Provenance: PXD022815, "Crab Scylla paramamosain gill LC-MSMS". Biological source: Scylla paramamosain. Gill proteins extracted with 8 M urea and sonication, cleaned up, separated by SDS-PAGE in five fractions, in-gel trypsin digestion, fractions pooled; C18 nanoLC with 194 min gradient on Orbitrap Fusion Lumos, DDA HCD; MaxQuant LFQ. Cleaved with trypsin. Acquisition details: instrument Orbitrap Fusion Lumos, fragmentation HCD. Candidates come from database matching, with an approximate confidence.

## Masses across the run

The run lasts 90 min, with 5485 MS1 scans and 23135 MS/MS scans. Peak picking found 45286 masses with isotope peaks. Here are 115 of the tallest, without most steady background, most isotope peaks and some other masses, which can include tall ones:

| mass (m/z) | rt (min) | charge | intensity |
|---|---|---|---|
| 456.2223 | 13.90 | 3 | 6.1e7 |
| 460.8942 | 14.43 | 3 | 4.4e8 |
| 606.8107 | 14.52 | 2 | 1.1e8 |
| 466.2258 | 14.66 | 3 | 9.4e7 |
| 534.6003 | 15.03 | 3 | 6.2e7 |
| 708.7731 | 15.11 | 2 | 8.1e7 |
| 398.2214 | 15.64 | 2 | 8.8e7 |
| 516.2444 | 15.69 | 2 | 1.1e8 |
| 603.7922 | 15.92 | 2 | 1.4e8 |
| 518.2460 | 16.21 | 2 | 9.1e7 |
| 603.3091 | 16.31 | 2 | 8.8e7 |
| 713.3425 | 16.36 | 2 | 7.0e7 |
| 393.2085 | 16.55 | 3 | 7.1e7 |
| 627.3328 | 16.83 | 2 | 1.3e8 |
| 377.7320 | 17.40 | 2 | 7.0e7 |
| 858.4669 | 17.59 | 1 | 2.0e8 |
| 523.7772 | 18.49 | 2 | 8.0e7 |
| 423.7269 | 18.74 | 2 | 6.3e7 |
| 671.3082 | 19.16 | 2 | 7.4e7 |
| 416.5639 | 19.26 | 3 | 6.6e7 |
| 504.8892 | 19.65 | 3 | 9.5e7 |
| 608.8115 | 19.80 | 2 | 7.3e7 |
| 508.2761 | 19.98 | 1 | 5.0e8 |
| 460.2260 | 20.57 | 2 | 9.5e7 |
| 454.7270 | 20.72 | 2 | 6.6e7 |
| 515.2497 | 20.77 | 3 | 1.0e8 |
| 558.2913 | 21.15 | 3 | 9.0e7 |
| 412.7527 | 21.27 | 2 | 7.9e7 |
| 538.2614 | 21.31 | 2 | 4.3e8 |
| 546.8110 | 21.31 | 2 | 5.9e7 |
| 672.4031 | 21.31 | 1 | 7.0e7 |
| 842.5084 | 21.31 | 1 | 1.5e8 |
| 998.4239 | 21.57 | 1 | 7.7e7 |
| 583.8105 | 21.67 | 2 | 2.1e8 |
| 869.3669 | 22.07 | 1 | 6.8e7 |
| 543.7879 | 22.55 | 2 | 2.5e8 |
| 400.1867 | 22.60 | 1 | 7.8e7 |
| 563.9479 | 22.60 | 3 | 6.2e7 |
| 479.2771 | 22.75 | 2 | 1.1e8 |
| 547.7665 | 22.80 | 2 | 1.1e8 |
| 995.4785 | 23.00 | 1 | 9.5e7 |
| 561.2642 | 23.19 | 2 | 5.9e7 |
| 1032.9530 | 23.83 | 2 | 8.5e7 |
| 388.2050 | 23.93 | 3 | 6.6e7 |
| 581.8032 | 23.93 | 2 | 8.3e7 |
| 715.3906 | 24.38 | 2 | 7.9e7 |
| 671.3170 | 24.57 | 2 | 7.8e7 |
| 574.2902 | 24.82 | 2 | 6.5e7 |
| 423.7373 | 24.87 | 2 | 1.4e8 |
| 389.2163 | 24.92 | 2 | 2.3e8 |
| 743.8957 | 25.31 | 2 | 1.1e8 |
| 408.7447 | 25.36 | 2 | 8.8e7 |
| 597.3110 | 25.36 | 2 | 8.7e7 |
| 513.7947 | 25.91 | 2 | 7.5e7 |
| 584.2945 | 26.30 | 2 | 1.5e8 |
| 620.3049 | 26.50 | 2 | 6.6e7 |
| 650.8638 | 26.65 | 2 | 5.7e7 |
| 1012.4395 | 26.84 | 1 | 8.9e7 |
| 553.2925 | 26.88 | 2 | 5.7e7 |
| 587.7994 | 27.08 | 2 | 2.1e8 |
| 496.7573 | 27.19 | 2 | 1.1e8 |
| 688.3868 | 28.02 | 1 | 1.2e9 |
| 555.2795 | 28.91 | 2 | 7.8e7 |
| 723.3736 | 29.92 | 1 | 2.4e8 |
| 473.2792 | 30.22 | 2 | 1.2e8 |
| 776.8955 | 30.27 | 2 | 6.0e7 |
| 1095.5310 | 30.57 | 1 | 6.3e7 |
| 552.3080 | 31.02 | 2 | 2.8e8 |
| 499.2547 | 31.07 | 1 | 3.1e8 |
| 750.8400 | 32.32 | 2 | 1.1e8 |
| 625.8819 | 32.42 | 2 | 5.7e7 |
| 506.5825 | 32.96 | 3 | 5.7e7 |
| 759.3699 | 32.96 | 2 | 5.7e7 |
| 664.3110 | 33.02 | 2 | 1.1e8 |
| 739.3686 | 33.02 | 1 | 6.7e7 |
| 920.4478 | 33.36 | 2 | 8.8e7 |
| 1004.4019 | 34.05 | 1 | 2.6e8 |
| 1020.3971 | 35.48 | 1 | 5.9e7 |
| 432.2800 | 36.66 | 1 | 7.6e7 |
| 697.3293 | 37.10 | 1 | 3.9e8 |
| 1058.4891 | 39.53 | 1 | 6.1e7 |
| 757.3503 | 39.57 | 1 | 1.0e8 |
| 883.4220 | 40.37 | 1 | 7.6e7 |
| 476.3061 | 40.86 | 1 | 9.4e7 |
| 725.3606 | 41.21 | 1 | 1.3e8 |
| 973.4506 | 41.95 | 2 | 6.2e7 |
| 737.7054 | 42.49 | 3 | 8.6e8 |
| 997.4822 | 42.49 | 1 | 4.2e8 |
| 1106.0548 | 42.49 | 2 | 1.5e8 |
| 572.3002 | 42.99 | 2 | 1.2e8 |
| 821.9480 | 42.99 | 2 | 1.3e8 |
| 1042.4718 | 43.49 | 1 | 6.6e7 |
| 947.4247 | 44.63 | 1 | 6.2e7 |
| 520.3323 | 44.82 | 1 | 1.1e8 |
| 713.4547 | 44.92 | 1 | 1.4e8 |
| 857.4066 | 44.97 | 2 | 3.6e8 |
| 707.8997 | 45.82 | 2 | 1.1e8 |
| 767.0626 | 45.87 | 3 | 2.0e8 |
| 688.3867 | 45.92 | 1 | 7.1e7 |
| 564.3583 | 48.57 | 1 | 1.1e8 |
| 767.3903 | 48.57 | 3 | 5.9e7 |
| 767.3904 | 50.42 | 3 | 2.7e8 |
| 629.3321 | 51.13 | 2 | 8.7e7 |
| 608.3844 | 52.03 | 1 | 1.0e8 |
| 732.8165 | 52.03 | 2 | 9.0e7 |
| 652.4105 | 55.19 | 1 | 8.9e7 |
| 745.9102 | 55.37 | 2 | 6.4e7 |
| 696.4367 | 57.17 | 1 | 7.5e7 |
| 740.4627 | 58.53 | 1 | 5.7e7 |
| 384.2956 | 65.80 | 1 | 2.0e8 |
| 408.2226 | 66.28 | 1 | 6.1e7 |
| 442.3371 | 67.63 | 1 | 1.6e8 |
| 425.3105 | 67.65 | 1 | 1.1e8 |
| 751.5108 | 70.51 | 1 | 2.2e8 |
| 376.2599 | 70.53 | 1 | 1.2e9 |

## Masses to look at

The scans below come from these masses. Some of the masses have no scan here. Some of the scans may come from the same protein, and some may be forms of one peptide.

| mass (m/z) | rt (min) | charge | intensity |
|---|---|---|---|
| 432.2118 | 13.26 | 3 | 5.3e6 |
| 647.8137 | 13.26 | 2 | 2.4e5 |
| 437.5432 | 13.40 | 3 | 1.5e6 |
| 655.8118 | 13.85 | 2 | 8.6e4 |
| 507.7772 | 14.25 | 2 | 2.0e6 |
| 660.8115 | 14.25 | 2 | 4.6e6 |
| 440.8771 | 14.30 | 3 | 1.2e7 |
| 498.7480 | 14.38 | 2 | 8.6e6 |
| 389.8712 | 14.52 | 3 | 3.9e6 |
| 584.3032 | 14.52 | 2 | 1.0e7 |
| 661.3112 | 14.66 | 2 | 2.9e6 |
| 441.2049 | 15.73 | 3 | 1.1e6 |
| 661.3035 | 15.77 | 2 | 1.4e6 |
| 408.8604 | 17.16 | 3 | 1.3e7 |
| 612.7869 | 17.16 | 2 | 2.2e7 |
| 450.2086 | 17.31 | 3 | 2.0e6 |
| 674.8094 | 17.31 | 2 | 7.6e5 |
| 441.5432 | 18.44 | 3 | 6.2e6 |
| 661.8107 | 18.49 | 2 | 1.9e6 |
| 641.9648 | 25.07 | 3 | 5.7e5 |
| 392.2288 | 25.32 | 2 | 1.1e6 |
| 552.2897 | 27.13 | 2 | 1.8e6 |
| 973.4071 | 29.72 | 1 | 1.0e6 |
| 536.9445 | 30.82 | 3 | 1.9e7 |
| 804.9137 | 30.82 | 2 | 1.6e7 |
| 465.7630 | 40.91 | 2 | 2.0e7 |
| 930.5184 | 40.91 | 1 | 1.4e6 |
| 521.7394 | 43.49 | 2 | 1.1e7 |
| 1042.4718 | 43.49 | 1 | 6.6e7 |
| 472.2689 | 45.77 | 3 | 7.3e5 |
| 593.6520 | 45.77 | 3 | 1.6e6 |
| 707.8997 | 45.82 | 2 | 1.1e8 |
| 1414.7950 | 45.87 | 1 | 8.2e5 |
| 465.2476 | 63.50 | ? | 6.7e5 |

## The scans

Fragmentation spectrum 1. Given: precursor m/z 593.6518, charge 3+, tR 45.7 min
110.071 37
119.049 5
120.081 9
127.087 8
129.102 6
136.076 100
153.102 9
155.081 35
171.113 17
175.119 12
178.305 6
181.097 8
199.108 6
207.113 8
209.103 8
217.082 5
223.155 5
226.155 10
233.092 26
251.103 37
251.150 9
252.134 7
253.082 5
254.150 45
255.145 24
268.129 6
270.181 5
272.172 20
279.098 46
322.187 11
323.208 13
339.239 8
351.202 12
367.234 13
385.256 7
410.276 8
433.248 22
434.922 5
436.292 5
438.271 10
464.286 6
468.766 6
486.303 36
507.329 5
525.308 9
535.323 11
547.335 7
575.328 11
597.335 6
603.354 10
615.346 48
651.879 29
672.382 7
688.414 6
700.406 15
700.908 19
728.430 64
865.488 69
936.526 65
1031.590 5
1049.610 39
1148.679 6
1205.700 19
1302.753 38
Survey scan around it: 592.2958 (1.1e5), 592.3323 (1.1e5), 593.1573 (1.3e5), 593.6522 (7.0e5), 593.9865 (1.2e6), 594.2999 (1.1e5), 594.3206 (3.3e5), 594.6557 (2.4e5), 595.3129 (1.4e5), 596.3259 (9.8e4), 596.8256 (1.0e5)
Identified fragments: imm(H) (110.071); internal PG-CO (127.087); imm(Y) (136.076); internal PG (155.081); internal TP-CO (171.113); y1 (175.119); internal TP-H2O (181.097); internal TP (199.108); internal AH (209.103); internal DT (217.082); internal HL-CO (223.155); a2 (251.103); internal HL (251.150); internal PPG (252.134); internal PGV (254.150); y2-NH3 (255.145); internal GVL (270.181); y2 (272.172); b2 (279.098); internal LAH (322.187); internal PPGV (351.202); internal PGVL (367.234); y3 (385.256); y7(2+) (433.248); internal PGVLA (438.271); internal PPGVL (464.286); y8(2+) (468.766); y4 (486.303); y9(2+) (525.308); internal PPGVLA (535.323); internal PGVLAH (575.328); y5-H2O (597.335); y11(2+) (603.354); y5 (615.346); y12(2+) (651.879); y13(2+) (700.406); y13(2+)+i (700.908); y6 (728.430); y7 (865.488); y8 (936.526); y9-H2O (1031.590); y9 (1049.610); y10 (1148.679); y11 (1205.700); y12 (1302.753)
Suggested sequence: YDTPPGVLAHLETLPR, probability 0.99

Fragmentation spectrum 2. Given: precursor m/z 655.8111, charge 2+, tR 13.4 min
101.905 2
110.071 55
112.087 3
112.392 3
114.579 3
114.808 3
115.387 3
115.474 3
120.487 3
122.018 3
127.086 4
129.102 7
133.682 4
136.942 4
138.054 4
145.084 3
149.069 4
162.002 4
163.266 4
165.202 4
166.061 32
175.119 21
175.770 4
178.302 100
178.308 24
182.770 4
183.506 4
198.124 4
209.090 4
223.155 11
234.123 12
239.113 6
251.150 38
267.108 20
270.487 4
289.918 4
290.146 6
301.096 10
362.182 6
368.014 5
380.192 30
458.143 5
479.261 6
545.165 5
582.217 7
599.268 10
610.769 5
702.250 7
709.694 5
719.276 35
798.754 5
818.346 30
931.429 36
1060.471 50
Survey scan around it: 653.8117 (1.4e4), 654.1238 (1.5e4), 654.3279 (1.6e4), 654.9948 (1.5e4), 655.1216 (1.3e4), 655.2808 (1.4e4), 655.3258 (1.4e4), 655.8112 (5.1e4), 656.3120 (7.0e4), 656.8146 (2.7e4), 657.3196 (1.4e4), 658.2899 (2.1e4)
Identified fragments: imm(H) (110.071); imm(R-NH3) (112.087); y1 (175.119); a2 (223.155); internal HE-CO (239.113); b2 (251.150); internal HE (267.108); y2 (290.146); internal HM(+31.99) (301.096); b3-H2O (362.182); b3 (380.192); internal HEIV (479.261); internal HM(+31.99)ED (545.165); y4 (582.217); y9(2+) (599.268); y5-NH3 (702.250); y5 (719.276); y6 (818.346); y7 (931.429); y8 (1060.471)
Suggested sequence: IHEIVHM(+31.99)EDR, probability 0.90

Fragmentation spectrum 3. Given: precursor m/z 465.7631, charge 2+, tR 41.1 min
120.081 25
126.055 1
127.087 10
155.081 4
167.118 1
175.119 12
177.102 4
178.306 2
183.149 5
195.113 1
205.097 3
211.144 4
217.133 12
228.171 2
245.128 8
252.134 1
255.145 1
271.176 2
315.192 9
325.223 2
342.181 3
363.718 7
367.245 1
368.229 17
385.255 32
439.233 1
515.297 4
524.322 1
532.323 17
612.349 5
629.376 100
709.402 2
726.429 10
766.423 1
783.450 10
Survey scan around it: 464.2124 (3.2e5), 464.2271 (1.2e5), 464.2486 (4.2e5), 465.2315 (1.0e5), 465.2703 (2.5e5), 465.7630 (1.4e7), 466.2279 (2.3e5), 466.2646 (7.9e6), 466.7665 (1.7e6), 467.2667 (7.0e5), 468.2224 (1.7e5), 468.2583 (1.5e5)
Identified fragments: imm(F) (120.081); internal GP-CO (127.087); internal GP (155.081); internal PP-CO (167.118); y1 (175.119); a2 (177.102); internal PI-CO (183.149); internal PP (195.113); b2 (205.097); internal PI (211.144); internal PF-CO (217.133); internal PF (245.128); internal GPP (252.134); y2-NH3 (271.176); y5(2+) (315.192); internal PPF (342.181); y6(2+) (363.718); y3-H2O (367.245); y3-NH3 (368.229); y3 (385.255); internal PPFP (439.233); y4-NH3 (515.297); y4 (532.323); y5-NH3 (612.349); y5 (629.376); y6-NH3 (709.402); y6 (726.429); y7-NH3 (766.423); y7 (783.450)
Suggested sequence: FGPPFPIR, probability 0.99

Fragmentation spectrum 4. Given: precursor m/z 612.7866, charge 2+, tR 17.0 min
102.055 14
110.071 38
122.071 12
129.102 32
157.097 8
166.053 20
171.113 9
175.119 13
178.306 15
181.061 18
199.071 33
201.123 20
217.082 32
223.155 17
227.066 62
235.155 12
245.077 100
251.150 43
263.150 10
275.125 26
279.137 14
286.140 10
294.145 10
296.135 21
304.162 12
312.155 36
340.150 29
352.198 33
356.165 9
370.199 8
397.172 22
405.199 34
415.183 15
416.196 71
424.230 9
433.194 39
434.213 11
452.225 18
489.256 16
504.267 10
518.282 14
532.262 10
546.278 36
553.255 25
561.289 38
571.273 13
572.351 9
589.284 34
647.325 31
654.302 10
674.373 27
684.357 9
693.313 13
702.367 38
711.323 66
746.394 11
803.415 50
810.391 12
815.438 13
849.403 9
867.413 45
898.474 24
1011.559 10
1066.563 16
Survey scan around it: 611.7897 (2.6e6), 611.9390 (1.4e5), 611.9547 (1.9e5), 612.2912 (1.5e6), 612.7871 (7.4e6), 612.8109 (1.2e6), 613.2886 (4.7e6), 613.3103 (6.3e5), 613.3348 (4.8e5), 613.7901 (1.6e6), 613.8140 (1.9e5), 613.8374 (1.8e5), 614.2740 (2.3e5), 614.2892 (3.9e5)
Identified fragments: a1 (102.055); imm(H) (110.071); internal GV-CO (129.102); internal GV (157.097); y1 (166.053); internal IG (171.113); a2 (217.082); internal HL-CO (223.155); b2-H2O (227.066); b2 (245.077); internal HL (251.150); internal HH (275.125); y2 (279.137); internal DIG (286.140); internal GTH (296.135); b3-H2O (340.150); y3-CH4SO (352.198); y6(2+) (356.165); b4-H2O (397.172); b4 (415.183); y3 (416.196); internal GTHH (433.194); y8(2+) (434.213); y4-CH4SO (489.256); y4 (553.255); b6 (571.273); y6-CH4SO (647.325); y5 (654.302); y6-H2O (693.313); y6 (711.323); y7-CH4SO (746.394); y8-CH4SO (803.415); y7 (810.391); y8-H2O (849.403); y8 (867.413)
Suggested sequence: EDIGVGTHHLM(+15.99), probability 0.99

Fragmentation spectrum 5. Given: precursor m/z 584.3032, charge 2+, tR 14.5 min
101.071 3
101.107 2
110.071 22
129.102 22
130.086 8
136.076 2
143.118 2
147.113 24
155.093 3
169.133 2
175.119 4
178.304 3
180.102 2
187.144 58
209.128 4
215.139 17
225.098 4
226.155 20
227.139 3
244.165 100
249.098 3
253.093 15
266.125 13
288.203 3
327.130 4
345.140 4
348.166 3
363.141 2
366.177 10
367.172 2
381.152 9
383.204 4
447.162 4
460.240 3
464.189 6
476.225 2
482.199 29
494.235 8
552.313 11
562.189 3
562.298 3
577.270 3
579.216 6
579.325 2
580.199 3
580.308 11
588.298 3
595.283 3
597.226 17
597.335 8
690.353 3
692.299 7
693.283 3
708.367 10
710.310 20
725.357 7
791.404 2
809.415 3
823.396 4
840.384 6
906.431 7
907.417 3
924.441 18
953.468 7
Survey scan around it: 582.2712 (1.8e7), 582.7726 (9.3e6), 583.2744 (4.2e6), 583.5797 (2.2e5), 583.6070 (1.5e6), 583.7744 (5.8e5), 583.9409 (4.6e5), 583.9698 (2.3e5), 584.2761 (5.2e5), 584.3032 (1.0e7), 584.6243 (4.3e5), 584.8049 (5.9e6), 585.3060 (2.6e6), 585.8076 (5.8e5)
Identified fragments: imm(Q) (101.071); imm(K) (101.107); imm(H) (110.071); y1-H2O (129.102); y1-NH3 (130.086); y1 (147.113); a2 (187.144); b2 (215.139); internal DH-CO (225.098); y2-H2O (226.155); y2-NH3 (227.139); y2 (244.165); internal DH (253.093); internal HQ (266.125); internal QTD-H2O (327.130); internal QTD (345.140); internal LDH (366.177); internal HQT (367.172); internal DHQ (381.152); y4 (460.240); internal DHQT (482.199); internal LDHQ (494.235); a5 (552.313); b5-H2O (562.298); b5 (580.308); y5 (588.298); b6-H2O (690.353); b6 (708.367); y6 (725.357); b7-H2O (791.404); b7 (809.415); y7 (840.384); b8-H2O (906.431); b8-NH3 (907.417); b8 (924.441); y8 (953.468)
Suggested sequence: TLLDHQTDPK, probability 0.99

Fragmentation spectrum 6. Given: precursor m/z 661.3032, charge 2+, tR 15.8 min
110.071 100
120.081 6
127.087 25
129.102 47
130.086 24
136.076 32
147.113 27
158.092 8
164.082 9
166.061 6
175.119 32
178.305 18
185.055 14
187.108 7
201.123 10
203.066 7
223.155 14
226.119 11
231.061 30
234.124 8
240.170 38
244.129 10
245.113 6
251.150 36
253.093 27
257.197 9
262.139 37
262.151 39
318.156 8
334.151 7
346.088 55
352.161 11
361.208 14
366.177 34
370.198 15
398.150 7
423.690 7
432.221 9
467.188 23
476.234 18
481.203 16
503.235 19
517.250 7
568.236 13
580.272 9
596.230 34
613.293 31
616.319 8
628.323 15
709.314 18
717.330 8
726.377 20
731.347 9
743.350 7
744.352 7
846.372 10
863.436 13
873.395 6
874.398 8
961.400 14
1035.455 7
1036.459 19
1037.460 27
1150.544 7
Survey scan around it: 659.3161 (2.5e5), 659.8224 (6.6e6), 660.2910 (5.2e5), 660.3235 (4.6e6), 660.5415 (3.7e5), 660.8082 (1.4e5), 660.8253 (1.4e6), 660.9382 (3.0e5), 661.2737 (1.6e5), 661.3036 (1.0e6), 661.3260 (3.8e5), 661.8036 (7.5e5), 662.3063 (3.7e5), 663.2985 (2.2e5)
Identified fragments: imm(H) (110.071); y1-H2O (129.102); y1-NH3 (130.086); y1 (147.113); a2 (203.066); internal IH-CO (223.155); b2 (231.061); y2-H2O (244.129); y2-NH3 (245.113); internal IH (251.150); internal HD (253.093); y2 (262.139); b3 (346.088); internal HDV (352.161); y3 (361.208); internal DIH (366.177); b7(2+) (423.690); y7(2+) (432.221); internal HDVD (467.188); y4 (476.234); b8(2+) (481.203); internal HLHD (503.235); a5 (568.236); b5 (596.230); y5 (613.293); b6 (709.314); y6 (726.377); b7 (846.372); y7 (863.436); b8 (961.400)
Suggested sequence: N(+0.98)DDIHLHDVDK, probability 0.99

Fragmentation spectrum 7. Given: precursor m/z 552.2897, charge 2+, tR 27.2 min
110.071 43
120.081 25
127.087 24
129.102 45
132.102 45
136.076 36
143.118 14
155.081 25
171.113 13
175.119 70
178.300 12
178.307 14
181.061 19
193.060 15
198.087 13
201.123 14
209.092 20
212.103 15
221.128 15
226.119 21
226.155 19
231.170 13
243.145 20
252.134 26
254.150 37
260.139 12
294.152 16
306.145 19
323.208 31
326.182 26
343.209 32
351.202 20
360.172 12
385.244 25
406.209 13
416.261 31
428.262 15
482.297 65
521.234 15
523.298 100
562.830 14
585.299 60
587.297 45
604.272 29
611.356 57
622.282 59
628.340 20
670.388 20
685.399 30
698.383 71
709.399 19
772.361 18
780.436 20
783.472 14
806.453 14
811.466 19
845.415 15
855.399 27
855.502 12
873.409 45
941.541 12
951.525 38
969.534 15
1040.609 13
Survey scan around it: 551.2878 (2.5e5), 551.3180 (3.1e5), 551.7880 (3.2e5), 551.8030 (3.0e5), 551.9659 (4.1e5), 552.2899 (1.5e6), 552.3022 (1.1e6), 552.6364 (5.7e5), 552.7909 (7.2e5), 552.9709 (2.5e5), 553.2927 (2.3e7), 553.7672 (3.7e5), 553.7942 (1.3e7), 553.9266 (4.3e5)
Identified fragments: y1 (132.102); imm(Y) (136.076); b2-NH3 (226.119); y2 (231.170); b2 (243.145); internal PPG (252.134); internal PGV (254.150); internal PPGV (351.202); b6(2+) (360.172); y4 (385.244); b3 (406.209); y5 (482.297); b4 (521.234); b5-H2O (604.272); b5 (622.282); a8 (845.415); b8-H2O (855.399); b8 (873.409)
Suggested sequence: NKYDTPPGVL, probability 0.99

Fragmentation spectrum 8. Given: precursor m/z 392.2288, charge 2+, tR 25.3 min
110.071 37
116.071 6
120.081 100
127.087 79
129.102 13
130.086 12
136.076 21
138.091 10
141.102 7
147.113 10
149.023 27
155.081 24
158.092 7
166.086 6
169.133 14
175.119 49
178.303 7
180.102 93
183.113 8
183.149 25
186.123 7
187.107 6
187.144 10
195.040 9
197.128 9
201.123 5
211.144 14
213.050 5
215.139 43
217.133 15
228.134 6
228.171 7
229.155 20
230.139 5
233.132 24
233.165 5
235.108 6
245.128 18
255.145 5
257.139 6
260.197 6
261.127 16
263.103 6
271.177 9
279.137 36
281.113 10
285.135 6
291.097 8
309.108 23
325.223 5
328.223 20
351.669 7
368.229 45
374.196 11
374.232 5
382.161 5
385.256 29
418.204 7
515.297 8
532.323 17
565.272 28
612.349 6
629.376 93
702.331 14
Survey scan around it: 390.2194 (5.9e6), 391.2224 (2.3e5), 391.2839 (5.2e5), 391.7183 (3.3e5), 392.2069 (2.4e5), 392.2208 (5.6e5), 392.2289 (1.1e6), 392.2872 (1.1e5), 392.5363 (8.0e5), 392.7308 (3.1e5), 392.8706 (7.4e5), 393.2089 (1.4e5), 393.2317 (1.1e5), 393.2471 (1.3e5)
Relative to scan 3, the neutral mass is about 147.07 Da lighter. Recurring here: that scan's y1, y3, y4 and y5.
Identified fragments: imm(F) (120.081); a2 (127.087); b2 (155.081); y1-NH3 (158.092); y1 (175.119); y2-NH3 (271.177); y3-NH3 (368.229); y3 (385.256); y4-NH3 (515.297); y4 (532.323); y5-NH3 (612.349); y5 (629.376)
Suggested sequence: GPPFPIR, probability 0.95

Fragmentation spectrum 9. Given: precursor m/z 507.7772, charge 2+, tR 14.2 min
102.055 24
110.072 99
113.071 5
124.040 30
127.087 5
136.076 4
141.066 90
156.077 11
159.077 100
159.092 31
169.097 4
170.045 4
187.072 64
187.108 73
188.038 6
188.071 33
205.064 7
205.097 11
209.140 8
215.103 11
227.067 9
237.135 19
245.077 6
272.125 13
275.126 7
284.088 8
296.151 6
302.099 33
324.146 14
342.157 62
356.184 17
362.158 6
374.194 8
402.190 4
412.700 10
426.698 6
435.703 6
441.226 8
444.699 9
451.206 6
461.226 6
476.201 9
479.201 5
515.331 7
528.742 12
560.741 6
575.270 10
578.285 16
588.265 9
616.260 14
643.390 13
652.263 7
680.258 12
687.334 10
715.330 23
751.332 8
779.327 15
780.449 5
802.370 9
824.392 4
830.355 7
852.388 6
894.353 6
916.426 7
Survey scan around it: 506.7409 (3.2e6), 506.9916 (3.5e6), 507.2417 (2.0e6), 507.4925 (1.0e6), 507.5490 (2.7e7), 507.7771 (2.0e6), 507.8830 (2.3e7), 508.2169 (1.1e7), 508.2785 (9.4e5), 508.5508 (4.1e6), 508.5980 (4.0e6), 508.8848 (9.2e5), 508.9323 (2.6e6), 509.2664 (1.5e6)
Identified fragments: imm(H) (110.072); imm(Y) (136.076); y4 (515.331); y5 (643.390); y6 (780.449)
Suggested sequence: AYHQLLNR, probability 0.60

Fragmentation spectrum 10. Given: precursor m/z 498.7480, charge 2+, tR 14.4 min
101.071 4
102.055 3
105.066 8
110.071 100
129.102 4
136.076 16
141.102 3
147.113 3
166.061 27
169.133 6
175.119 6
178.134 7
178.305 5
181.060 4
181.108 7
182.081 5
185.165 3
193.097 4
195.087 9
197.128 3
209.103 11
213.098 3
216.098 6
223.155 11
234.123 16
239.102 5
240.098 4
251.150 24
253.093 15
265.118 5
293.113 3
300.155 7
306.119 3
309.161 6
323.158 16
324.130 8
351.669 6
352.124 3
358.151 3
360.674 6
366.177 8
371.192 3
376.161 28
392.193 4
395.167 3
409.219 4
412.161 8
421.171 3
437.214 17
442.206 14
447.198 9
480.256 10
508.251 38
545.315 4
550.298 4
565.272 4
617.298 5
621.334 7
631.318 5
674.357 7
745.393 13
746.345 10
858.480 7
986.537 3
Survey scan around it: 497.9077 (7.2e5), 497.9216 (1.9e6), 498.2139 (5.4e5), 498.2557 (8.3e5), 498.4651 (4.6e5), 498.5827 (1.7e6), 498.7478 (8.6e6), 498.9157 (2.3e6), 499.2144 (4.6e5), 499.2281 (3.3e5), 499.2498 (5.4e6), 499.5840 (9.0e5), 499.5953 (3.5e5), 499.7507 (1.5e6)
Identified fragments: imm(H) (110.071); imm(Y) (136.076); internal AH-CO (181.108); y1 (182.081); internal HG (195.087); internal AH (209.103); a2 (223.155); y2 (239.102); b2 (251.150); internal HD (253.093); internal DAI (300.155); internal HDA (324.130); y3-H2O (358.151); b3 (366.177); internal DAIA (371.192); y3 (376.161); a4 (409.219); b4 (437.214); y8(2+) (442.206); y4 (447.198); b5 (550.298); b6 (621.334); y6 (631.318); y7 (746.345)
Suggested sequence: IHDAIAHGY, probability 0.99

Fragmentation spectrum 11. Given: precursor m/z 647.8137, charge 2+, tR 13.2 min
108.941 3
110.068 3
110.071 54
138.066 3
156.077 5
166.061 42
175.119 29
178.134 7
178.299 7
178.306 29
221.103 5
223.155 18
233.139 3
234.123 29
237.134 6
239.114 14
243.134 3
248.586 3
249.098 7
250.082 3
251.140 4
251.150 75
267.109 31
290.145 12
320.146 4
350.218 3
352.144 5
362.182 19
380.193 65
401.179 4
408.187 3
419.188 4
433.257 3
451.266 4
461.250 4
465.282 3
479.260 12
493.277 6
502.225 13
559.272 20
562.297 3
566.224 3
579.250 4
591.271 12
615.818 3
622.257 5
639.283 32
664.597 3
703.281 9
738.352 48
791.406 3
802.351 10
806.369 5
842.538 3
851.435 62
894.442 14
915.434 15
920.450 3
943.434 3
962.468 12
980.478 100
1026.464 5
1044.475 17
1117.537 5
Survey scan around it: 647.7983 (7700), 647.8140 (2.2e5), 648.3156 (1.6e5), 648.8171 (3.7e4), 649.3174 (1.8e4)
Relative to scan 2, this peptide measures about 15.99 Da lighter. Shared peaks include that scan's b2, b3, y1 and y2. Shifted by that mass: that scan's y4 to 566.224, y5 to 703.281, y6 to 802.351, y7 to 915.434, y8 to 1044.475.
Identified fragments: imm(H) (110.071); y1 (175.119); a2 (223.155); b2-H2O (233.139); b2 (251.150); y2 (290.145); y5-CH4SO(2+) (320.146); internal IVH (350.218); y5(2+) (352.144); b3-H2O (362.182); b3 (380.193); y3-H2O (401.179); y3 (419.188); a4 (465.282); internal HEIV (479.260); b4 (493.277); y4-CH4SO (502.225); y9-CH4SO(2+) (559.272); y4 (566.224); y9(2+) (591.271); precursor-CH4SO(2+) (615.818); y5-CH4SO (639.283); y5 (703.281); y6-CH4SO (738.352); y6 (802.351); y7-CH4SO (851.435); y7 (915.434); y8-CH4SO (980.478); y8-H2O (1026.464); y8 (1044.475); y9-CH4SO (1117.537)
Suggested sequence: IHEIVHM(+15.99)EDR, probability 0.99

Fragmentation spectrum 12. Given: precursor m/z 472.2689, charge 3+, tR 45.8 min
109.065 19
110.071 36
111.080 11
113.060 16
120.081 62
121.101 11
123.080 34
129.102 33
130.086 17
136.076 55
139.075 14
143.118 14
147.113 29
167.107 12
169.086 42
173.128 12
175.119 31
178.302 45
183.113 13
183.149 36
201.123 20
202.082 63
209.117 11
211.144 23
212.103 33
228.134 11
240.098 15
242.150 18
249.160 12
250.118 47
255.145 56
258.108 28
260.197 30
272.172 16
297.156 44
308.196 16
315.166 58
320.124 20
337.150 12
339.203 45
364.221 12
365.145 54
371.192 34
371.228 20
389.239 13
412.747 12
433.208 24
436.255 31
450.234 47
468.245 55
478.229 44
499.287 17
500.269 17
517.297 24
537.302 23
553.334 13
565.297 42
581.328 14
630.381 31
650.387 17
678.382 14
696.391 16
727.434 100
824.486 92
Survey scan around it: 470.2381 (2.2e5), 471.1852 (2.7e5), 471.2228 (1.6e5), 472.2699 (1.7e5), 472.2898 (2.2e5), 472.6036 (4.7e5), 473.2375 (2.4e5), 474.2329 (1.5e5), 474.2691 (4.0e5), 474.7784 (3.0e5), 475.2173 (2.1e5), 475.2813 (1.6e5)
Identified fragments: y1-H2O (129.102); y1-NH3 (130.086); imm(Y) (136.076); y1 (147.113); a2 (173.128); b2-H2O (183.113); b2 (201.123); y2 (260.197); b3-H2O (297.156); internal LPP (308.196); b3 (315.166); internal PLQ (339.203); y6(2+) (364.221); internal SNY (365.145); internal LQE (371.192); y3-H2O (371.228); y3 (389.239); y7(2+) (412.747); internal PPLQ (436.255); a4 (450.234); internal PLQE (468.245); b4 (478.229); y4-H2O (499.287); y4-NH3 (500.269); y4 (517.297); internal PPLQE (565.297); internal PLQEL (581.328); y5 (630.381); internal PPLQEL (678.382); y6 (727.434); y7 (824.486)
Suggested sequence: ISNYLPPLQELK, probability 0.99

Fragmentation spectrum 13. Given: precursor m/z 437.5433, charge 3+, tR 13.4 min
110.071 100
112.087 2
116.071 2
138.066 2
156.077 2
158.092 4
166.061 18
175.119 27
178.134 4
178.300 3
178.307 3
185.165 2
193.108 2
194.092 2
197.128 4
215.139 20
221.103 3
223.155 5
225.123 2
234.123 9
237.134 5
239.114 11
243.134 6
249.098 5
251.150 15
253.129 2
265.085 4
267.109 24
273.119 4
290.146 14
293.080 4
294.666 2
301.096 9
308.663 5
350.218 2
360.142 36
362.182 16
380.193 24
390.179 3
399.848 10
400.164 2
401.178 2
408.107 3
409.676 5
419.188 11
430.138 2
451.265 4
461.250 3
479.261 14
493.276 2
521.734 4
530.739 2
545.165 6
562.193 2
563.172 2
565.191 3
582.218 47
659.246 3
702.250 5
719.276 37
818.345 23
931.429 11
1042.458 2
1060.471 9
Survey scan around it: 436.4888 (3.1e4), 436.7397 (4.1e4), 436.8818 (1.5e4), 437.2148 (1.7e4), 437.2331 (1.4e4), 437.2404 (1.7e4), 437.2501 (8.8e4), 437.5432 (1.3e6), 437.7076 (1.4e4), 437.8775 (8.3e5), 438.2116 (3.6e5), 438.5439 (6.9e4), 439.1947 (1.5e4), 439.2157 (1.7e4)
Same neutral mass as scan 2, at another charge and at about the same time. The peaks in common include that scan's b3, y1, y2, y4, y5, y6, y7 and y8.
Identified fragments: imm(H) (110.071); imm(R-NH3) (112.087); y1-NH3 (158.092); y1 (175.119); internal EI-CO (215.139); a2 (223.155); internal EI-H2O (225.123); internal VH (237.134); internal HE-CO (239.114); internal EI (243.134); internal HE-H2O (249.098); b2 (251.150); internal M(+31.99)E-CO (265.085); internal HE (267.109); y2-NH3 (273.119); y2 (290.146); internal M(+31.99)E (293.080); internal HM(+31.99) (301.096); internal IVH (350.218); y5(2+) (360.142); b3-H2O (362.182); b3 (380.193); y9(3+) (399.848); internal VHM(+31.99) (400.164); y3-H2O (401.178); internal M(+31.99)ED (408.107); y6(2+) (409.676); y3 (419.188); internal HM(+31.99)E (430.138); internal HEIV (479.261); b4 (493.276); y8-H2O(2+) (521.734); y8(2+) (530.739); internal HM(+31.99)ED (545.165); y4-NH3 (565.191); y4 (582.218); y5-NH3 (702.250); y5 (719.276); y6 (818.345); y7 (931.429); y8-H2O (1042.458); y8 (1060.471)
Suggested sequence: IHEIVHM(+31.99)EDR, probability 0.90

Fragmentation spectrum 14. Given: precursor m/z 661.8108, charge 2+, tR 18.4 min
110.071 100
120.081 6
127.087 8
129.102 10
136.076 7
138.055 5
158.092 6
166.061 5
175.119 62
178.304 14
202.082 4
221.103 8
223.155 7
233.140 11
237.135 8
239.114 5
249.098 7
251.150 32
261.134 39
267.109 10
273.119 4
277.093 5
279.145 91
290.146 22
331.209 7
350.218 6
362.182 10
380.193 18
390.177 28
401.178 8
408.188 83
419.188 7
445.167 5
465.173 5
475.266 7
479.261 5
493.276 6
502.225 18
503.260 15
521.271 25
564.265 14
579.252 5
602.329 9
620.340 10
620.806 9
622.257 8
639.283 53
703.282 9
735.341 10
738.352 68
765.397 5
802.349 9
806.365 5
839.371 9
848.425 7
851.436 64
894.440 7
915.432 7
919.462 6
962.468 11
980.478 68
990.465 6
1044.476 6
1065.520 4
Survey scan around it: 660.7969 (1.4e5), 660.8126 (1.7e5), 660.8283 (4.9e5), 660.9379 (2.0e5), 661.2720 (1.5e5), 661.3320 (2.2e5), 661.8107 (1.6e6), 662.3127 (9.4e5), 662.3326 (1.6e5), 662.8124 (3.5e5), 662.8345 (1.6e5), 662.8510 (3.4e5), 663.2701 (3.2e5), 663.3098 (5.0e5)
Relative to scan 11, this peptide measures about 27.99 Da heavier. Recurring here: that scan's y1, y2, y3, y5, y6, y7 and y8. Moved by the same mass: that scan's b2 to 279.145, b3 to 408.188, b4 to 521.271.
Identified fragments: imm(H) (110.071); y1-NH3 (158.092); y1 (175.119); internal VH (237.135); internal HE-CO (239.114); internal HE-H2O (249.098); a2 (251.150); b2-H2O (261.134); internal HE (267.109); y2-NH3 (273.119); b2 (279.145); y2 (290.146); internal IVH (350.218); a3 (380.193); b3-H2O (390.177); y3-H2O (401.178); b3 (408.188); y3 (419.188); internal HEIV (479.261); a4 (493.276); y4-CH4SO (502.225); b4-H2O (503.260); b4 (521.271); b5-H2O (602.329); b5 (620.340); y5-CH4SO (639.283); y5 (703.282); y6-CH4SO (738.352); y6 (802.349); y7-CH4SO (851.436); y7 (915.432); y8-CH4SO (980.478); y8 (1044.476)
Suggested sequence: (+27.99)-IHEIVHM(+15.99)EDR, probability 0.90

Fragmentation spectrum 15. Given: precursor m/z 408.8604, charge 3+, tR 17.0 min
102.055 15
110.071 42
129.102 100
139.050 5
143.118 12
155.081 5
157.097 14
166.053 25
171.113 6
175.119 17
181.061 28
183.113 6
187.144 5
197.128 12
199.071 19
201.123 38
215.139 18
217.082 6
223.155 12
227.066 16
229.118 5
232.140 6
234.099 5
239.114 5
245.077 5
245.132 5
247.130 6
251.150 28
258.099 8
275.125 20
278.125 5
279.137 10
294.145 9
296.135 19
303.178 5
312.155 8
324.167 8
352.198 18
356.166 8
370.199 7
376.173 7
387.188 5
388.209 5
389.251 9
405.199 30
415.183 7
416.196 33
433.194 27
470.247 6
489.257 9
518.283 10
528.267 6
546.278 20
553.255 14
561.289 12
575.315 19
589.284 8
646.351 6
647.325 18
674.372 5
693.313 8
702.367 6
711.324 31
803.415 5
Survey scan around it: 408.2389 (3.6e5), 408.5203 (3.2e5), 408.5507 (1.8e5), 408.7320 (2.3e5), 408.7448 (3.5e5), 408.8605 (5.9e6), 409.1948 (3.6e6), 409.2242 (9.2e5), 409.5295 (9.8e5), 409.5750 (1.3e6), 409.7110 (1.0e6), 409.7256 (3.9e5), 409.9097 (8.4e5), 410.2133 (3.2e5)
The same neutral mass as scan 4, in a different charge state and at about the same time. Recurring here: that scan's b2, b4, y1, y2, y3, y4, y6 and y6(2+).
Identified fragments: a1 (102.055); imm(H) (110.071); y1 (166.053); y2-CH4SO (215.139); a2 (217.082); b2-H2O (227.066); b2 (245.077); internal GTH-H2O (278.125); y2 (279.137); internal GTH (296.135); y6-CH4SO(2+) (324.167); y3-CH4SO (352.198); y6(2+) (356.166); internal THH (376.173); a4 (387.188); internal HHL (388.209); b4 (415.183); y3 (416.196); internal GTHH (433.194); y4-CH4SO (489.257); y4 (553.255); y6-CH4SO (647.325); y6-H2O (693.313); y6 (711.324); y8-CH4SO (803.415)
Suggested sequence: EDIGVGTHHLM(+15.99), probability 0.99

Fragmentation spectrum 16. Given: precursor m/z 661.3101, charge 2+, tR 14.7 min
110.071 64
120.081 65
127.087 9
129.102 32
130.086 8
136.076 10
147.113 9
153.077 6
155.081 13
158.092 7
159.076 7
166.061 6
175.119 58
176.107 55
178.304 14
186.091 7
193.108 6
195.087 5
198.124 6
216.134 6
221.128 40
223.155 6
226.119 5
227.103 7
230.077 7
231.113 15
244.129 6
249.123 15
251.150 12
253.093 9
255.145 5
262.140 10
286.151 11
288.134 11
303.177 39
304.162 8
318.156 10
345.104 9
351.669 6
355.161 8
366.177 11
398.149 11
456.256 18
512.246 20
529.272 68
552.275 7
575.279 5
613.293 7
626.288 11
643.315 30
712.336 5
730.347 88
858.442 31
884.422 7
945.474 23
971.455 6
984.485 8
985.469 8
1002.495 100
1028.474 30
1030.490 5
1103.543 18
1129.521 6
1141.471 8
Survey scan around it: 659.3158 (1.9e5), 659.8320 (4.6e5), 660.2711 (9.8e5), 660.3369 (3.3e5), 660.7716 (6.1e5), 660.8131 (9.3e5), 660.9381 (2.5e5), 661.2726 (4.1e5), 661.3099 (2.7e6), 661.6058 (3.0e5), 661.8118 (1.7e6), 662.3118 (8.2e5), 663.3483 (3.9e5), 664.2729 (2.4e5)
Identified fragments: imm(H) (110.071); y1-H2O (129.102); y1-NH3 (130.086); y1 (147.113); b2 (230.077); y2-H2O (244.129); y2 (262.140); b3 (345.104); y5 (613.293)
Suggested sequence: NDDIHLHDVDK with an M+1 precursor, probability 0.45

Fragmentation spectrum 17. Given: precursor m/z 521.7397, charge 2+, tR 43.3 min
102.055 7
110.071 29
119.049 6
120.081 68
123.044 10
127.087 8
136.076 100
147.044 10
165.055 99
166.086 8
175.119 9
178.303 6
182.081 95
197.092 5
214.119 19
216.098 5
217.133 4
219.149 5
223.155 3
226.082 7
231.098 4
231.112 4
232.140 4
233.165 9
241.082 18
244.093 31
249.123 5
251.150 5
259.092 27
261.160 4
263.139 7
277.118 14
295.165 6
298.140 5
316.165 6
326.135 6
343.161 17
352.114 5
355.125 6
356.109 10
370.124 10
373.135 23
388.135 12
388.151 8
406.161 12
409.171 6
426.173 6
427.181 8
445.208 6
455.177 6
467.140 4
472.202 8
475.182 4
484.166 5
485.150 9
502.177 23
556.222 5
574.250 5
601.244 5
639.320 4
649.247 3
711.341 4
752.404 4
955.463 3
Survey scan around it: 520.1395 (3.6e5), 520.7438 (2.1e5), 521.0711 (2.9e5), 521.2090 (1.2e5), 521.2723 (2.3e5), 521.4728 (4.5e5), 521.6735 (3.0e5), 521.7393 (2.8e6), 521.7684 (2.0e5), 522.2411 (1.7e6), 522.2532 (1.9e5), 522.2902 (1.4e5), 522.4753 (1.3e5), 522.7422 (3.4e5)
Identified fragments: imm(E) (102.055); imm(F) (120.081); imm(Y) (136.076); y1 (182.081); b2-NH3 (197.092); b2 (214.119); y2 (295.165); b3-NH3 (326.135); b3 (343.161); internal NEE-H2O (355.125); internal EEE-H2O (370.124); internal NEE (373.135); internal EEE (388.135); internal EEF-H2O (388.151); internal EEF (406.161); b4-NH3 (455.177); b4 (472.202); internal NEEE (502.177); b5 (601.244)
Suggested sequence: VNEEEFIY, probability 0.99

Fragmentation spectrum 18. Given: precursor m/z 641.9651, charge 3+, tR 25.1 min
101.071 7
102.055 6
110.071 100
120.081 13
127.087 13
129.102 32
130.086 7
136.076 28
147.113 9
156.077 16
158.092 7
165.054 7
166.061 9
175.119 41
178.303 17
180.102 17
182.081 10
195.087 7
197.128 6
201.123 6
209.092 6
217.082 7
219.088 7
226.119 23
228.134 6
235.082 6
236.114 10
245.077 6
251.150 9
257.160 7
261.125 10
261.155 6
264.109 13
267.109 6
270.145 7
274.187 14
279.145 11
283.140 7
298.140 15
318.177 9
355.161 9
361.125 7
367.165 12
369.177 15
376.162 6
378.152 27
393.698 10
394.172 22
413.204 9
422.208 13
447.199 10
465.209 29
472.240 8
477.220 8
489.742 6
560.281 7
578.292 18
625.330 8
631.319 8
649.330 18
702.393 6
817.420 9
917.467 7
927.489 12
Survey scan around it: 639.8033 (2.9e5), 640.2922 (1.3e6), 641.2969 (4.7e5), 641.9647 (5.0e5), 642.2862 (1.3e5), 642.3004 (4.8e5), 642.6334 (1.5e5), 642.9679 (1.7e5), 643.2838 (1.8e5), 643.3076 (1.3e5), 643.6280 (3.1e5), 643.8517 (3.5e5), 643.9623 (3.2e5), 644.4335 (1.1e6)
Identified fragments: imm(Q) (101.071); imm(E) (102.055); imm(H) (110.071); y1-H2O (129.102); y1-NH3 (130.086); imm(Y) (136.076); y1 (147.113); a2 (251.150); y2 (261.155); b2 (279.145); y3 (318.177); b3-H2O (376.162); b7(2+) (393.698); b3 (394.172); b8-H2O(2+) (413.204); b8(2+) (422.208); b4-H2O (447.199); b4 (465.209); b5-H2O (560.281); b5 (578.292); b6-H2O (631.319); b6 (649.330)
Suggested sequence: (+27.99)-IHDAIAHGYVEDEQGNK, probability 0.85

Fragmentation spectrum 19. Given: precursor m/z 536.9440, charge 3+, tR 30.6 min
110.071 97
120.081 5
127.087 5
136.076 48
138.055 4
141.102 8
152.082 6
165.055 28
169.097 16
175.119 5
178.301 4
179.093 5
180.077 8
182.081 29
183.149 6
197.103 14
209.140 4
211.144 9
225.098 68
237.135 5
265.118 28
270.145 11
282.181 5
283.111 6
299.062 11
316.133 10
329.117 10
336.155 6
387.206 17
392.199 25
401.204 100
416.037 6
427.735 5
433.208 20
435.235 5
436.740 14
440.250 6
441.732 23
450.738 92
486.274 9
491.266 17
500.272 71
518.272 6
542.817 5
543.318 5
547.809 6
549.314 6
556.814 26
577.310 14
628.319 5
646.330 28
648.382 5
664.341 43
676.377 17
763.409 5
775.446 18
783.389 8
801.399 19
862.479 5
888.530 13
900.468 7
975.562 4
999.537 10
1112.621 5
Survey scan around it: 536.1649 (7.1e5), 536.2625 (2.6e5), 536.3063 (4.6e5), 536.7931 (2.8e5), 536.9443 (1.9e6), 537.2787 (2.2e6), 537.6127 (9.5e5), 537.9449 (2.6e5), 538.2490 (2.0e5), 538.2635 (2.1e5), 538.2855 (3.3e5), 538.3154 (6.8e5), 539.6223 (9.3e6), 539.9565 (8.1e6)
Identified fragments: imm(H) (110.071); imm(Y) (136.076); internal PA-CO (141.102); internal PA (169.097); y1 (182.081); internal PL-CO (183.149); a2 (197.103); internal HV-CO (209.140); internal PL (211.144); b2 (225.098); internal HV (237.135); y2-CH4SO (265.118); internal LPA (282.181); internal PAM(+15.99) (316.133); y2 (329.117); y3-CH4SO (336.155); b7-H2O(2+) (392.199); b7(2+) (401.204); y4-CH4SO (433.208); b4 (435.235); internal PLTQ (440.250); b8-H2O(2+) (441.732); b8(2+) (450.738); b9-H2O(2+) (491.266); b9(2+) (500.272); b5-H2O (518.272); b10-H2O(2+) (547.809); b10(2+) (556.814); internal PLTQH (577.310); b6-H2O (646.330); b6 (664.341); internal PLTQHV (676.377); b7-H2O (783.389); b7 (801.399); b8 (900.468); b9 (999.537); b10 (1112.621)
Suggested sequence: HSPLTQHVVLPAM(+15.99)Y, probability 0.99

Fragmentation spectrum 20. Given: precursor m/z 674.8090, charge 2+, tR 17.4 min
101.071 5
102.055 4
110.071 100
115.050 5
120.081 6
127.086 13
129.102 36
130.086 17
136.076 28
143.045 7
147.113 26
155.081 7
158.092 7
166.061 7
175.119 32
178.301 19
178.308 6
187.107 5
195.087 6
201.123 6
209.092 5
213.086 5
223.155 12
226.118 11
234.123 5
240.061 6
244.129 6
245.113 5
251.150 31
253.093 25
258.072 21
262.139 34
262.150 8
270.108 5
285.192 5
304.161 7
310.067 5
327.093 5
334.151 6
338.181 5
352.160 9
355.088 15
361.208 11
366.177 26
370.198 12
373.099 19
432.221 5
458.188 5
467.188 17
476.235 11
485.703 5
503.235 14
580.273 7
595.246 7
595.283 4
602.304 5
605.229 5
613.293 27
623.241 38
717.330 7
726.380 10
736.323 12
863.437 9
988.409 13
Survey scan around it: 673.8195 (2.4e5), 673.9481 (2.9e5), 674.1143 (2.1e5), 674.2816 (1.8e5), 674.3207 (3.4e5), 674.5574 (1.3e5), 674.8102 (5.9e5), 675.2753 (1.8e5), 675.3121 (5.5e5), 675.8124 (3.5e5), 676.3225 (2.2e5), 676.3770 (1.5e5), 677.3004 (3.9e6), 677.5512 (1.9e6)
Compared with scan 6, this peptide measures about 27.01 Da heavier. Shared peaks include scan 6's y1, y2, y3, y4, y5, y6, y7 and y7(2+). Moved by the same mass: scan 6's b2 to 258.072, b3 to 373.099, b5 to 623.241, b6 to 736.323, b8 to 988.409.
Identified fragments: imm(H) (110.071); a1 (115.050); y1-H2O (129.102); y1-NH3 (130.086); b1 (143.045); y1 (147.113); internal IH-CO (223.155); b2-H2O (240.061); y2-H2O (244.129); y2-NH3 (245.113); internal IH (251.150); internal HD (253.093); b2 (258.072); y2 (262.139); internal HDV (352.160); b3-H2O (355.088); y3 (361.208); internal DIH (366.177); b3 (373.099); y7(2+) (432.221); internal HDVD (467.188); y4 (476.235); b8-H2O(2+) (485.703); internal HLHD (503.235); a5 (595.246); y5-H2O (595.283); b5-H2O (605.229); y5 (613.293); b5 (623.241); y6 (726.380); b6 (736.323); y7 (863.437); b8 (988.409)
Suggested sequence: (+27.99)-NDDIHLHDVDK, probability 0.90

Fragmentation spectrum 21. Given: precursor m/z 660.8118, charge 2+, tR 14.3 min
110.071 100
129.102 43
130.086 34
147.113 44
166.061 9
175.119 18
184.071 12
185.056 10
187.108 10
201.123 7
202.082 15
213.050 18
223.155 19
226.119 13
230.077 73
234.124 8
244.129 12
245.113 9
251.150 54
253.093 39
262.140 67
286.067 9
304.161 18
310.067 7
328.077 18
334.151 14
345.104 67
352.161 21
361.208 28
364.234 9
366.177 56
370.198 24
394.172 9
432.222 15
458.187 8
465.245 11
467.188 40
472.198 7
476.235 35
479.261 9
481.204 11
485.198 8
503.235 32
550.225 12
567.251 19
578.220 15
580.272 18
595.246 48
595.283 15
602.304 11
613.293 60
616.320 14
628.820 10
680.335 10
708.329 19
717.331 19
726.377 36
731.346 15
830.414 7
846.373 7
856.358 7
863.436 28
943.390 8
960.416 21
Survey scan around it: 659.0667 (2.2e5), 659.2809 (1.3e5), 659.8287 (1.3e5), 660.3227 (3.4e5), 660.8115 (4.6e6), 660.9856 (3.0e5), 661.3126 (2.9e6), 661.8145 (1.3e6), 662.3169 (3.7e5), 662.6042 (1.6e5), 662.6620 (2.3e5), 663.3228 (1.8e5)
Relative to scan 6, this peptide measures about 0.98 Da lighter. The peaks in common include scan 6's y1, y2, y3, y4, y5, y6, y7 and y7(2+). Moved by the same mass: that scan's b2 to 230.077, b3 to 345.104, b5 to 595.246, b6 to 708.329, b8 to 960.416.
Identified fragments: imm(H) (110.071); y1-H2O (129.102); y1-NH3 (130.086); y1 (147.113); a2 (202.082); b2-NH3 (213.050); internal IH-CO (223.155); b2 (230.077); y2-H2O (244.129); y2-NH3 (245.113); internal IH (251.150); internal HD (253.093); y2 (262.140); b3-NH3 (328.077); b3 (345.104); internal HDV (352.161); y3 (361.208); internal IHL (364.234); internal DIH (366.177); y7(2+) (432.222); b4 (458.187); internal LHDV (465.245); internal HDVD (467.188); b8-NH3(2+) (472.198); y4 (476.235); internal DIHL (479.261); internal DDIH (481.204); internal HLHD (503.235); a5 (567.251); b5-NH3 (578.220); b5 (595.246); y5-H2O (595.283); y5 (613.293); a6 (680.335); b6 (708.329); y6 (726.377); y7 (863.436); b8-NH3 (943.390); b8 (960.416)
Suggested sequence: NDDIHLHDVDK, probability 0.99

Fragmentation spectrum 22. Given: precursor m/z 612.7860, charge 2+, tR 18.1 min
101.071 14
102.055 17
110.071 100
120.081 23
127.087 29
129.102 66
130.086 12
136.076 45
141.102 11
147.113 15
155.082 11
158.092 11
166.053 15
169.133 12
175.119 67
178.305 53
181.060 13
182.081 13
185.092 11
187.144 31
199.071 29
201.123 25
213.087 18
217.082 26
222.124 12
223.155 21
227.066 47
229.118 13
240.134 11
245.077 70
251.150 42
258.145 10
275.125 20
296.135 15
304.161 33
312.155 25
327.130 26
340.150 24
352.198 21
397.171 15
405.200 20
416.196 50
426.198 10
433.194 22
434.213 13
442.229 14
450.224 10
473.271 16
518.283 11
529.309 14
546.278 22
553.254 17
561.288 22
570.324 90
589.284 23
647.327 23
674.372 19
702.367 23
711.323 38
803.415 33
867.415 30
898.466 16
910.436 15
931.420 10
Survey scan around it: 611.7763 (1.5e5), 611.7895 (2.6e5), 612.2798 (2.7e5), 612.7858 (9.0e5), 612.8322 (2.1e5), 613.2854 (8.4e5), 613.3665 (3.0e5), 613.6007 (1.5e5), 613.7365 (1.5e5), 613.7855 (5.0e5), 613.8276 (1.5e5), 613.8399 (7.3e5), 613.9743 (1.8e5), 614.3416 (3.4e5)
Same precursor as scan 4. The peaks in common include scan 4's b2, y1, y3, y4, y6, y8 and y8(2+).
Identified fragments: a1 (102.055); imm(H) (110.071); y1 (166.053); a2 (217.082); b2-H2O (227.066); internal VGT-H2O (240.134); b2 (245.077); internal VGT (258.145); internal GTH (296.135); b3-H2O (340.150); y3-CH4SO (352.198); b4-H2O (397.171); y3 (416.196); internal GTHH (433.194); y8(2+) (434.213); y4 (553.254); y6-CH4SO (647.327); y6 (711.323); y8-CH4SO (803.415); y8 (867.415)
Suggested sequence: EDIGVGTHHLM(+15.99), probability 0.99

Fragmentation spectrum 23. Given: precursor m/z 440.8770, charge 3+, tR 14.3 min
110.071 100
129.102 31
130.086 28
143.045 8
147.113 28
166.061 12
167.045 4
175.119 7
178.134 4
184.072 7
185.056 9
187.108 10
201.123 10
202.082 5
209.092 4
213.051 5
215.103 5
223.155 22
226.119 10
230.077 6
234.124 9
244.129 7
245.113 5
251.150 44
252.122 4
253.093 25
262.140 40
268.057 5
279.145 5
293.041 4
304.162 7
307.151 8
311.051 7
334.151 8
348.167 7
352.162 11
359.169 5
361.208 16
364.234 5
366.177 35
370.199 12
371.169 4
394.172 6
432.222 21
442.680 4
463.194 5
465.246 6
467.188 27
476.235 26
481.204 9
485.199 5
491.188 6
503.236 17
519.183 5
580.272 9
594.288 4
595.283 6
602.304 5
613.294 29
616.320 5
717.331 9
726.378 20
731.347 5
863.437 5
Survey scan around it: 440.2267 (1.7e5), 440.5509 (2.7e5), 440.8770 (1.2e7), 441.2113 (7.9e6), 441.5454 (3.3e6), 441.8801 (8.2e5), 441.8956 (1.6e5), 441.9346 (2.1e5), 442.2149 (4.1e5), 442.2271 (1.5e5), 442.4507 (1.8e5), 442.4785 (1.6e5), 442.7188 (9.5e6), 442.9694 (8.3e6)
Same neutral mass as scan 21, in a different charge state and at about the same time. Shared peaks include that scan's y1, y2, y3, y4, y5, y6, y7 and y7(2+).
Identified fragments: imm(H) (110.071); y1-H2O (129.102); y1-NH3 (130.086); y1 (147.113); internal DV-CO (187.108); a2 (202.082); b2-NH3 (213.051); internal DV (215.103); internal IH-CO (223.155); b2 (230.077); y2-H2O (244.129); y2-NH3 (245.113); internal IH (251.150); internal HD (253.093); y2 (262.140); y5(2+) (307.151); internal HDV (352.162); y3 (361.208); internal IHL (364.234); internal DIH (366.177); y7(2+) (432.222); internal LHDV (465.246); internal HDVD (467.188); y4 (476.235); internal DDIH (481.204); internal HLHD (503.236); y5-H2O (595.283); y5 (613.294); y6 (726.378); y7 (863.437)
Suggested sequence: NDDIHLHDVDK, probability 0.99

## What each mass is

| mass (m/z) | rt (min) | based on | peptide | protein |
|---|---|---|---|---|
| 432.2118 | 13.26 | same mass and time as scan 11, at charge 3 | IHEIVHM(+15.99)EDR | Cryptocyanin (A0AAW0UDB6) |
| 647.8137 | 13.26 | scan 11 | IHEIVHM(+15.99)EDR | Cryptocyanin (A0AAW0UDB6) |
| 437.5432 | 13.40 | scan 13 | IHEIVHM(+31.99)EDR | Cryptocyanin (A0AAW0UDB6) |
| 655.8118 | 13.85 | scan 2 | IHEIVHM(+31.99)EDR | Cryptocyanin (A0AAW0UDB6) |
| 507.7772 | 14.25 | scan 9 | AYHQLLNR (uncertain) | Cryptocyanin (A0AAW0UDB6), if the peptide is right |
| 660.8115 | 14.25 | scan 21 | NDDIHLHDVDK | Cryptocyanin (A0AAW0UDB6) |
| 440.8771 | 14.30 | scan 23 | NDDIHLHDVDK | Cryptocyanin (A0AAW0UDB6) |
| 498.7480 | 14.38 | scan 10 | IHDAIAHGY | Cryptocyanin (A0AAW0UDB6) |
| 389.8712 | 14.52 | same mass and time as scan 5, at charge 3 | TLLDHQTDPK | Cryptocyanin (A0AAW0UDB6) |
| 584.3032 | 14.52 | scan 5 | TLLDHQTDPK | Cryptocyanin (A0AAW0UDB6) |
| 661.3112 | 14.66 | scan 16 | NDDIHLHDVDK with an M+1 precursor (only a guess) | Cryptocyanin (A0AAW0UDB6), if the peptide is right |
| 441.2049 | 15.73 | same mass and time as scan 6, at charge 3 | N(+0.98)DDIHLHDVDK | Cryptocyanin (A0AAW0UDB6) |
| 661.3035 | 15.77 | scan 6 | N(+0.98)DDIHLHDVDK | Cryptocyanin (A0AAW0UDB6) |
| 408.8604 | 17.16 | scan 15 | EDIGVGTHHLM(+15.99) | Cryptocyanin (A0AAW0UDB6) |
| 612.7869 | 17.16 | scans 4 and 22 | EDIGVGTHHLM(+15.99) | Cryptocyanin (A0AAW0UDB6) |
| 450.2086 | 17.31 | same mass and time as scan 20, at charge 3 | (+27.99)-NDDIHLHDVDK | Cryptocyanin (A0AAW0UDB6) |
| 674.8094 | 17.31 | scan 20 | (+27.99)-NDDIHLHDVDK | Cryptocyanin (A0AAW0UDB6) |
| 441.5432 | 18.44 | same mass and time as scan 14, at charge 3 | (+27.99)-IHEIVHM(+15.99)EDR | Cryptocyanin (A0AAW0UDB6) |
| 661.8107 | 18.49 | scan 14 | (+27.99)-IHEIVHM(+15.99)EDR | Cryptocyanin (A0AAW0UDB6) |
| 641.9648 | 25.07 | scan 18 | (+27.99)-IHDAIAHGYVEDEQGNK | Cryptocyanin (A0AAW0UDB6) |
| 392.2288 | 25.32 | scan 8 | GPPFPIR | Cryptocyanin (A0AAW0UDB6) |
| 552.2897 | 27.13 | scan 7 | NKYDTPPGVL | Cryptocyanin (A0AAW0UDB6) |
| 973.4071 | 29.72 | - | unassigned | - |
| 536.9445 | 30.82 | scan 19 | HSPLTQHVVLPAM(+15.99)Y | Cryptocyanin (A0AAW0UDB6) |
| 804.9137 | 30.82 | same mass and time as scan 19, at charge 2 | HSPLTQHVVLPAM(+15.99)Y | Cryptocyanin (A0AAW0UDB6) |
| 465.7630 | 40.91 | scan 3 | FGPPFPIR | Cryptocyanin (A0AAW0UDB6) |
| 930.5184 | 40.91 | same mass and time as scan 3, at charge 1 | FGPPFPIR | Cryptocyanin (A0AAW0UDB6) |
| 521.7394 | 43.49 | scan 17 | VNEEEFIY | Cryptocyanin (A0AAW0UDB6) |
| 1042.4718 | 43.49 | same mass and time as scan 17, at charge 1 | VNEEEFIY | Cryptocyanin (A0AAW0UDB6) |
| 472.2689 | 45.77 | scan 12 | ISNYLPPLQELK | Cryptocyanin (A0AAW0UDB6) |
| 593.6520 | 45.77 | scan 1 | YDTPPGVLAHLETLPR | Cryptocyanin (A0AAW0UDB6) |
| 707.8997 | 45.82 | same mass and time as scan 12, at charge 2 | ISNYLPPLQELK | Cryptocyanin (A0AAW0UDB6) |
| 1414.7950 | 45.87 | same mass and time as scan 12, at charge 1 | ISNYLPPLQELK | Cryptocyanin (A0AAW0UDB6) |
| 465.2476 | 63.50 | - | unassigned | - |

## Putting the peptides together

- Scans 1, 2, 3, 4, 5, 6, 7, 8, 10, 11, 12, 13, 14, 15, 17, 18, 19, 20, 21, 22 and 23: 13 peptides of Cryptocyanin (O3P69_003805, A0AAW0UDB6). These scans cover residues 134-141, 149-162, 211-221, 261-272, 289-307, 311-337 and 374-401 of its 678 residues. Scans 9 and 16 may belong here too.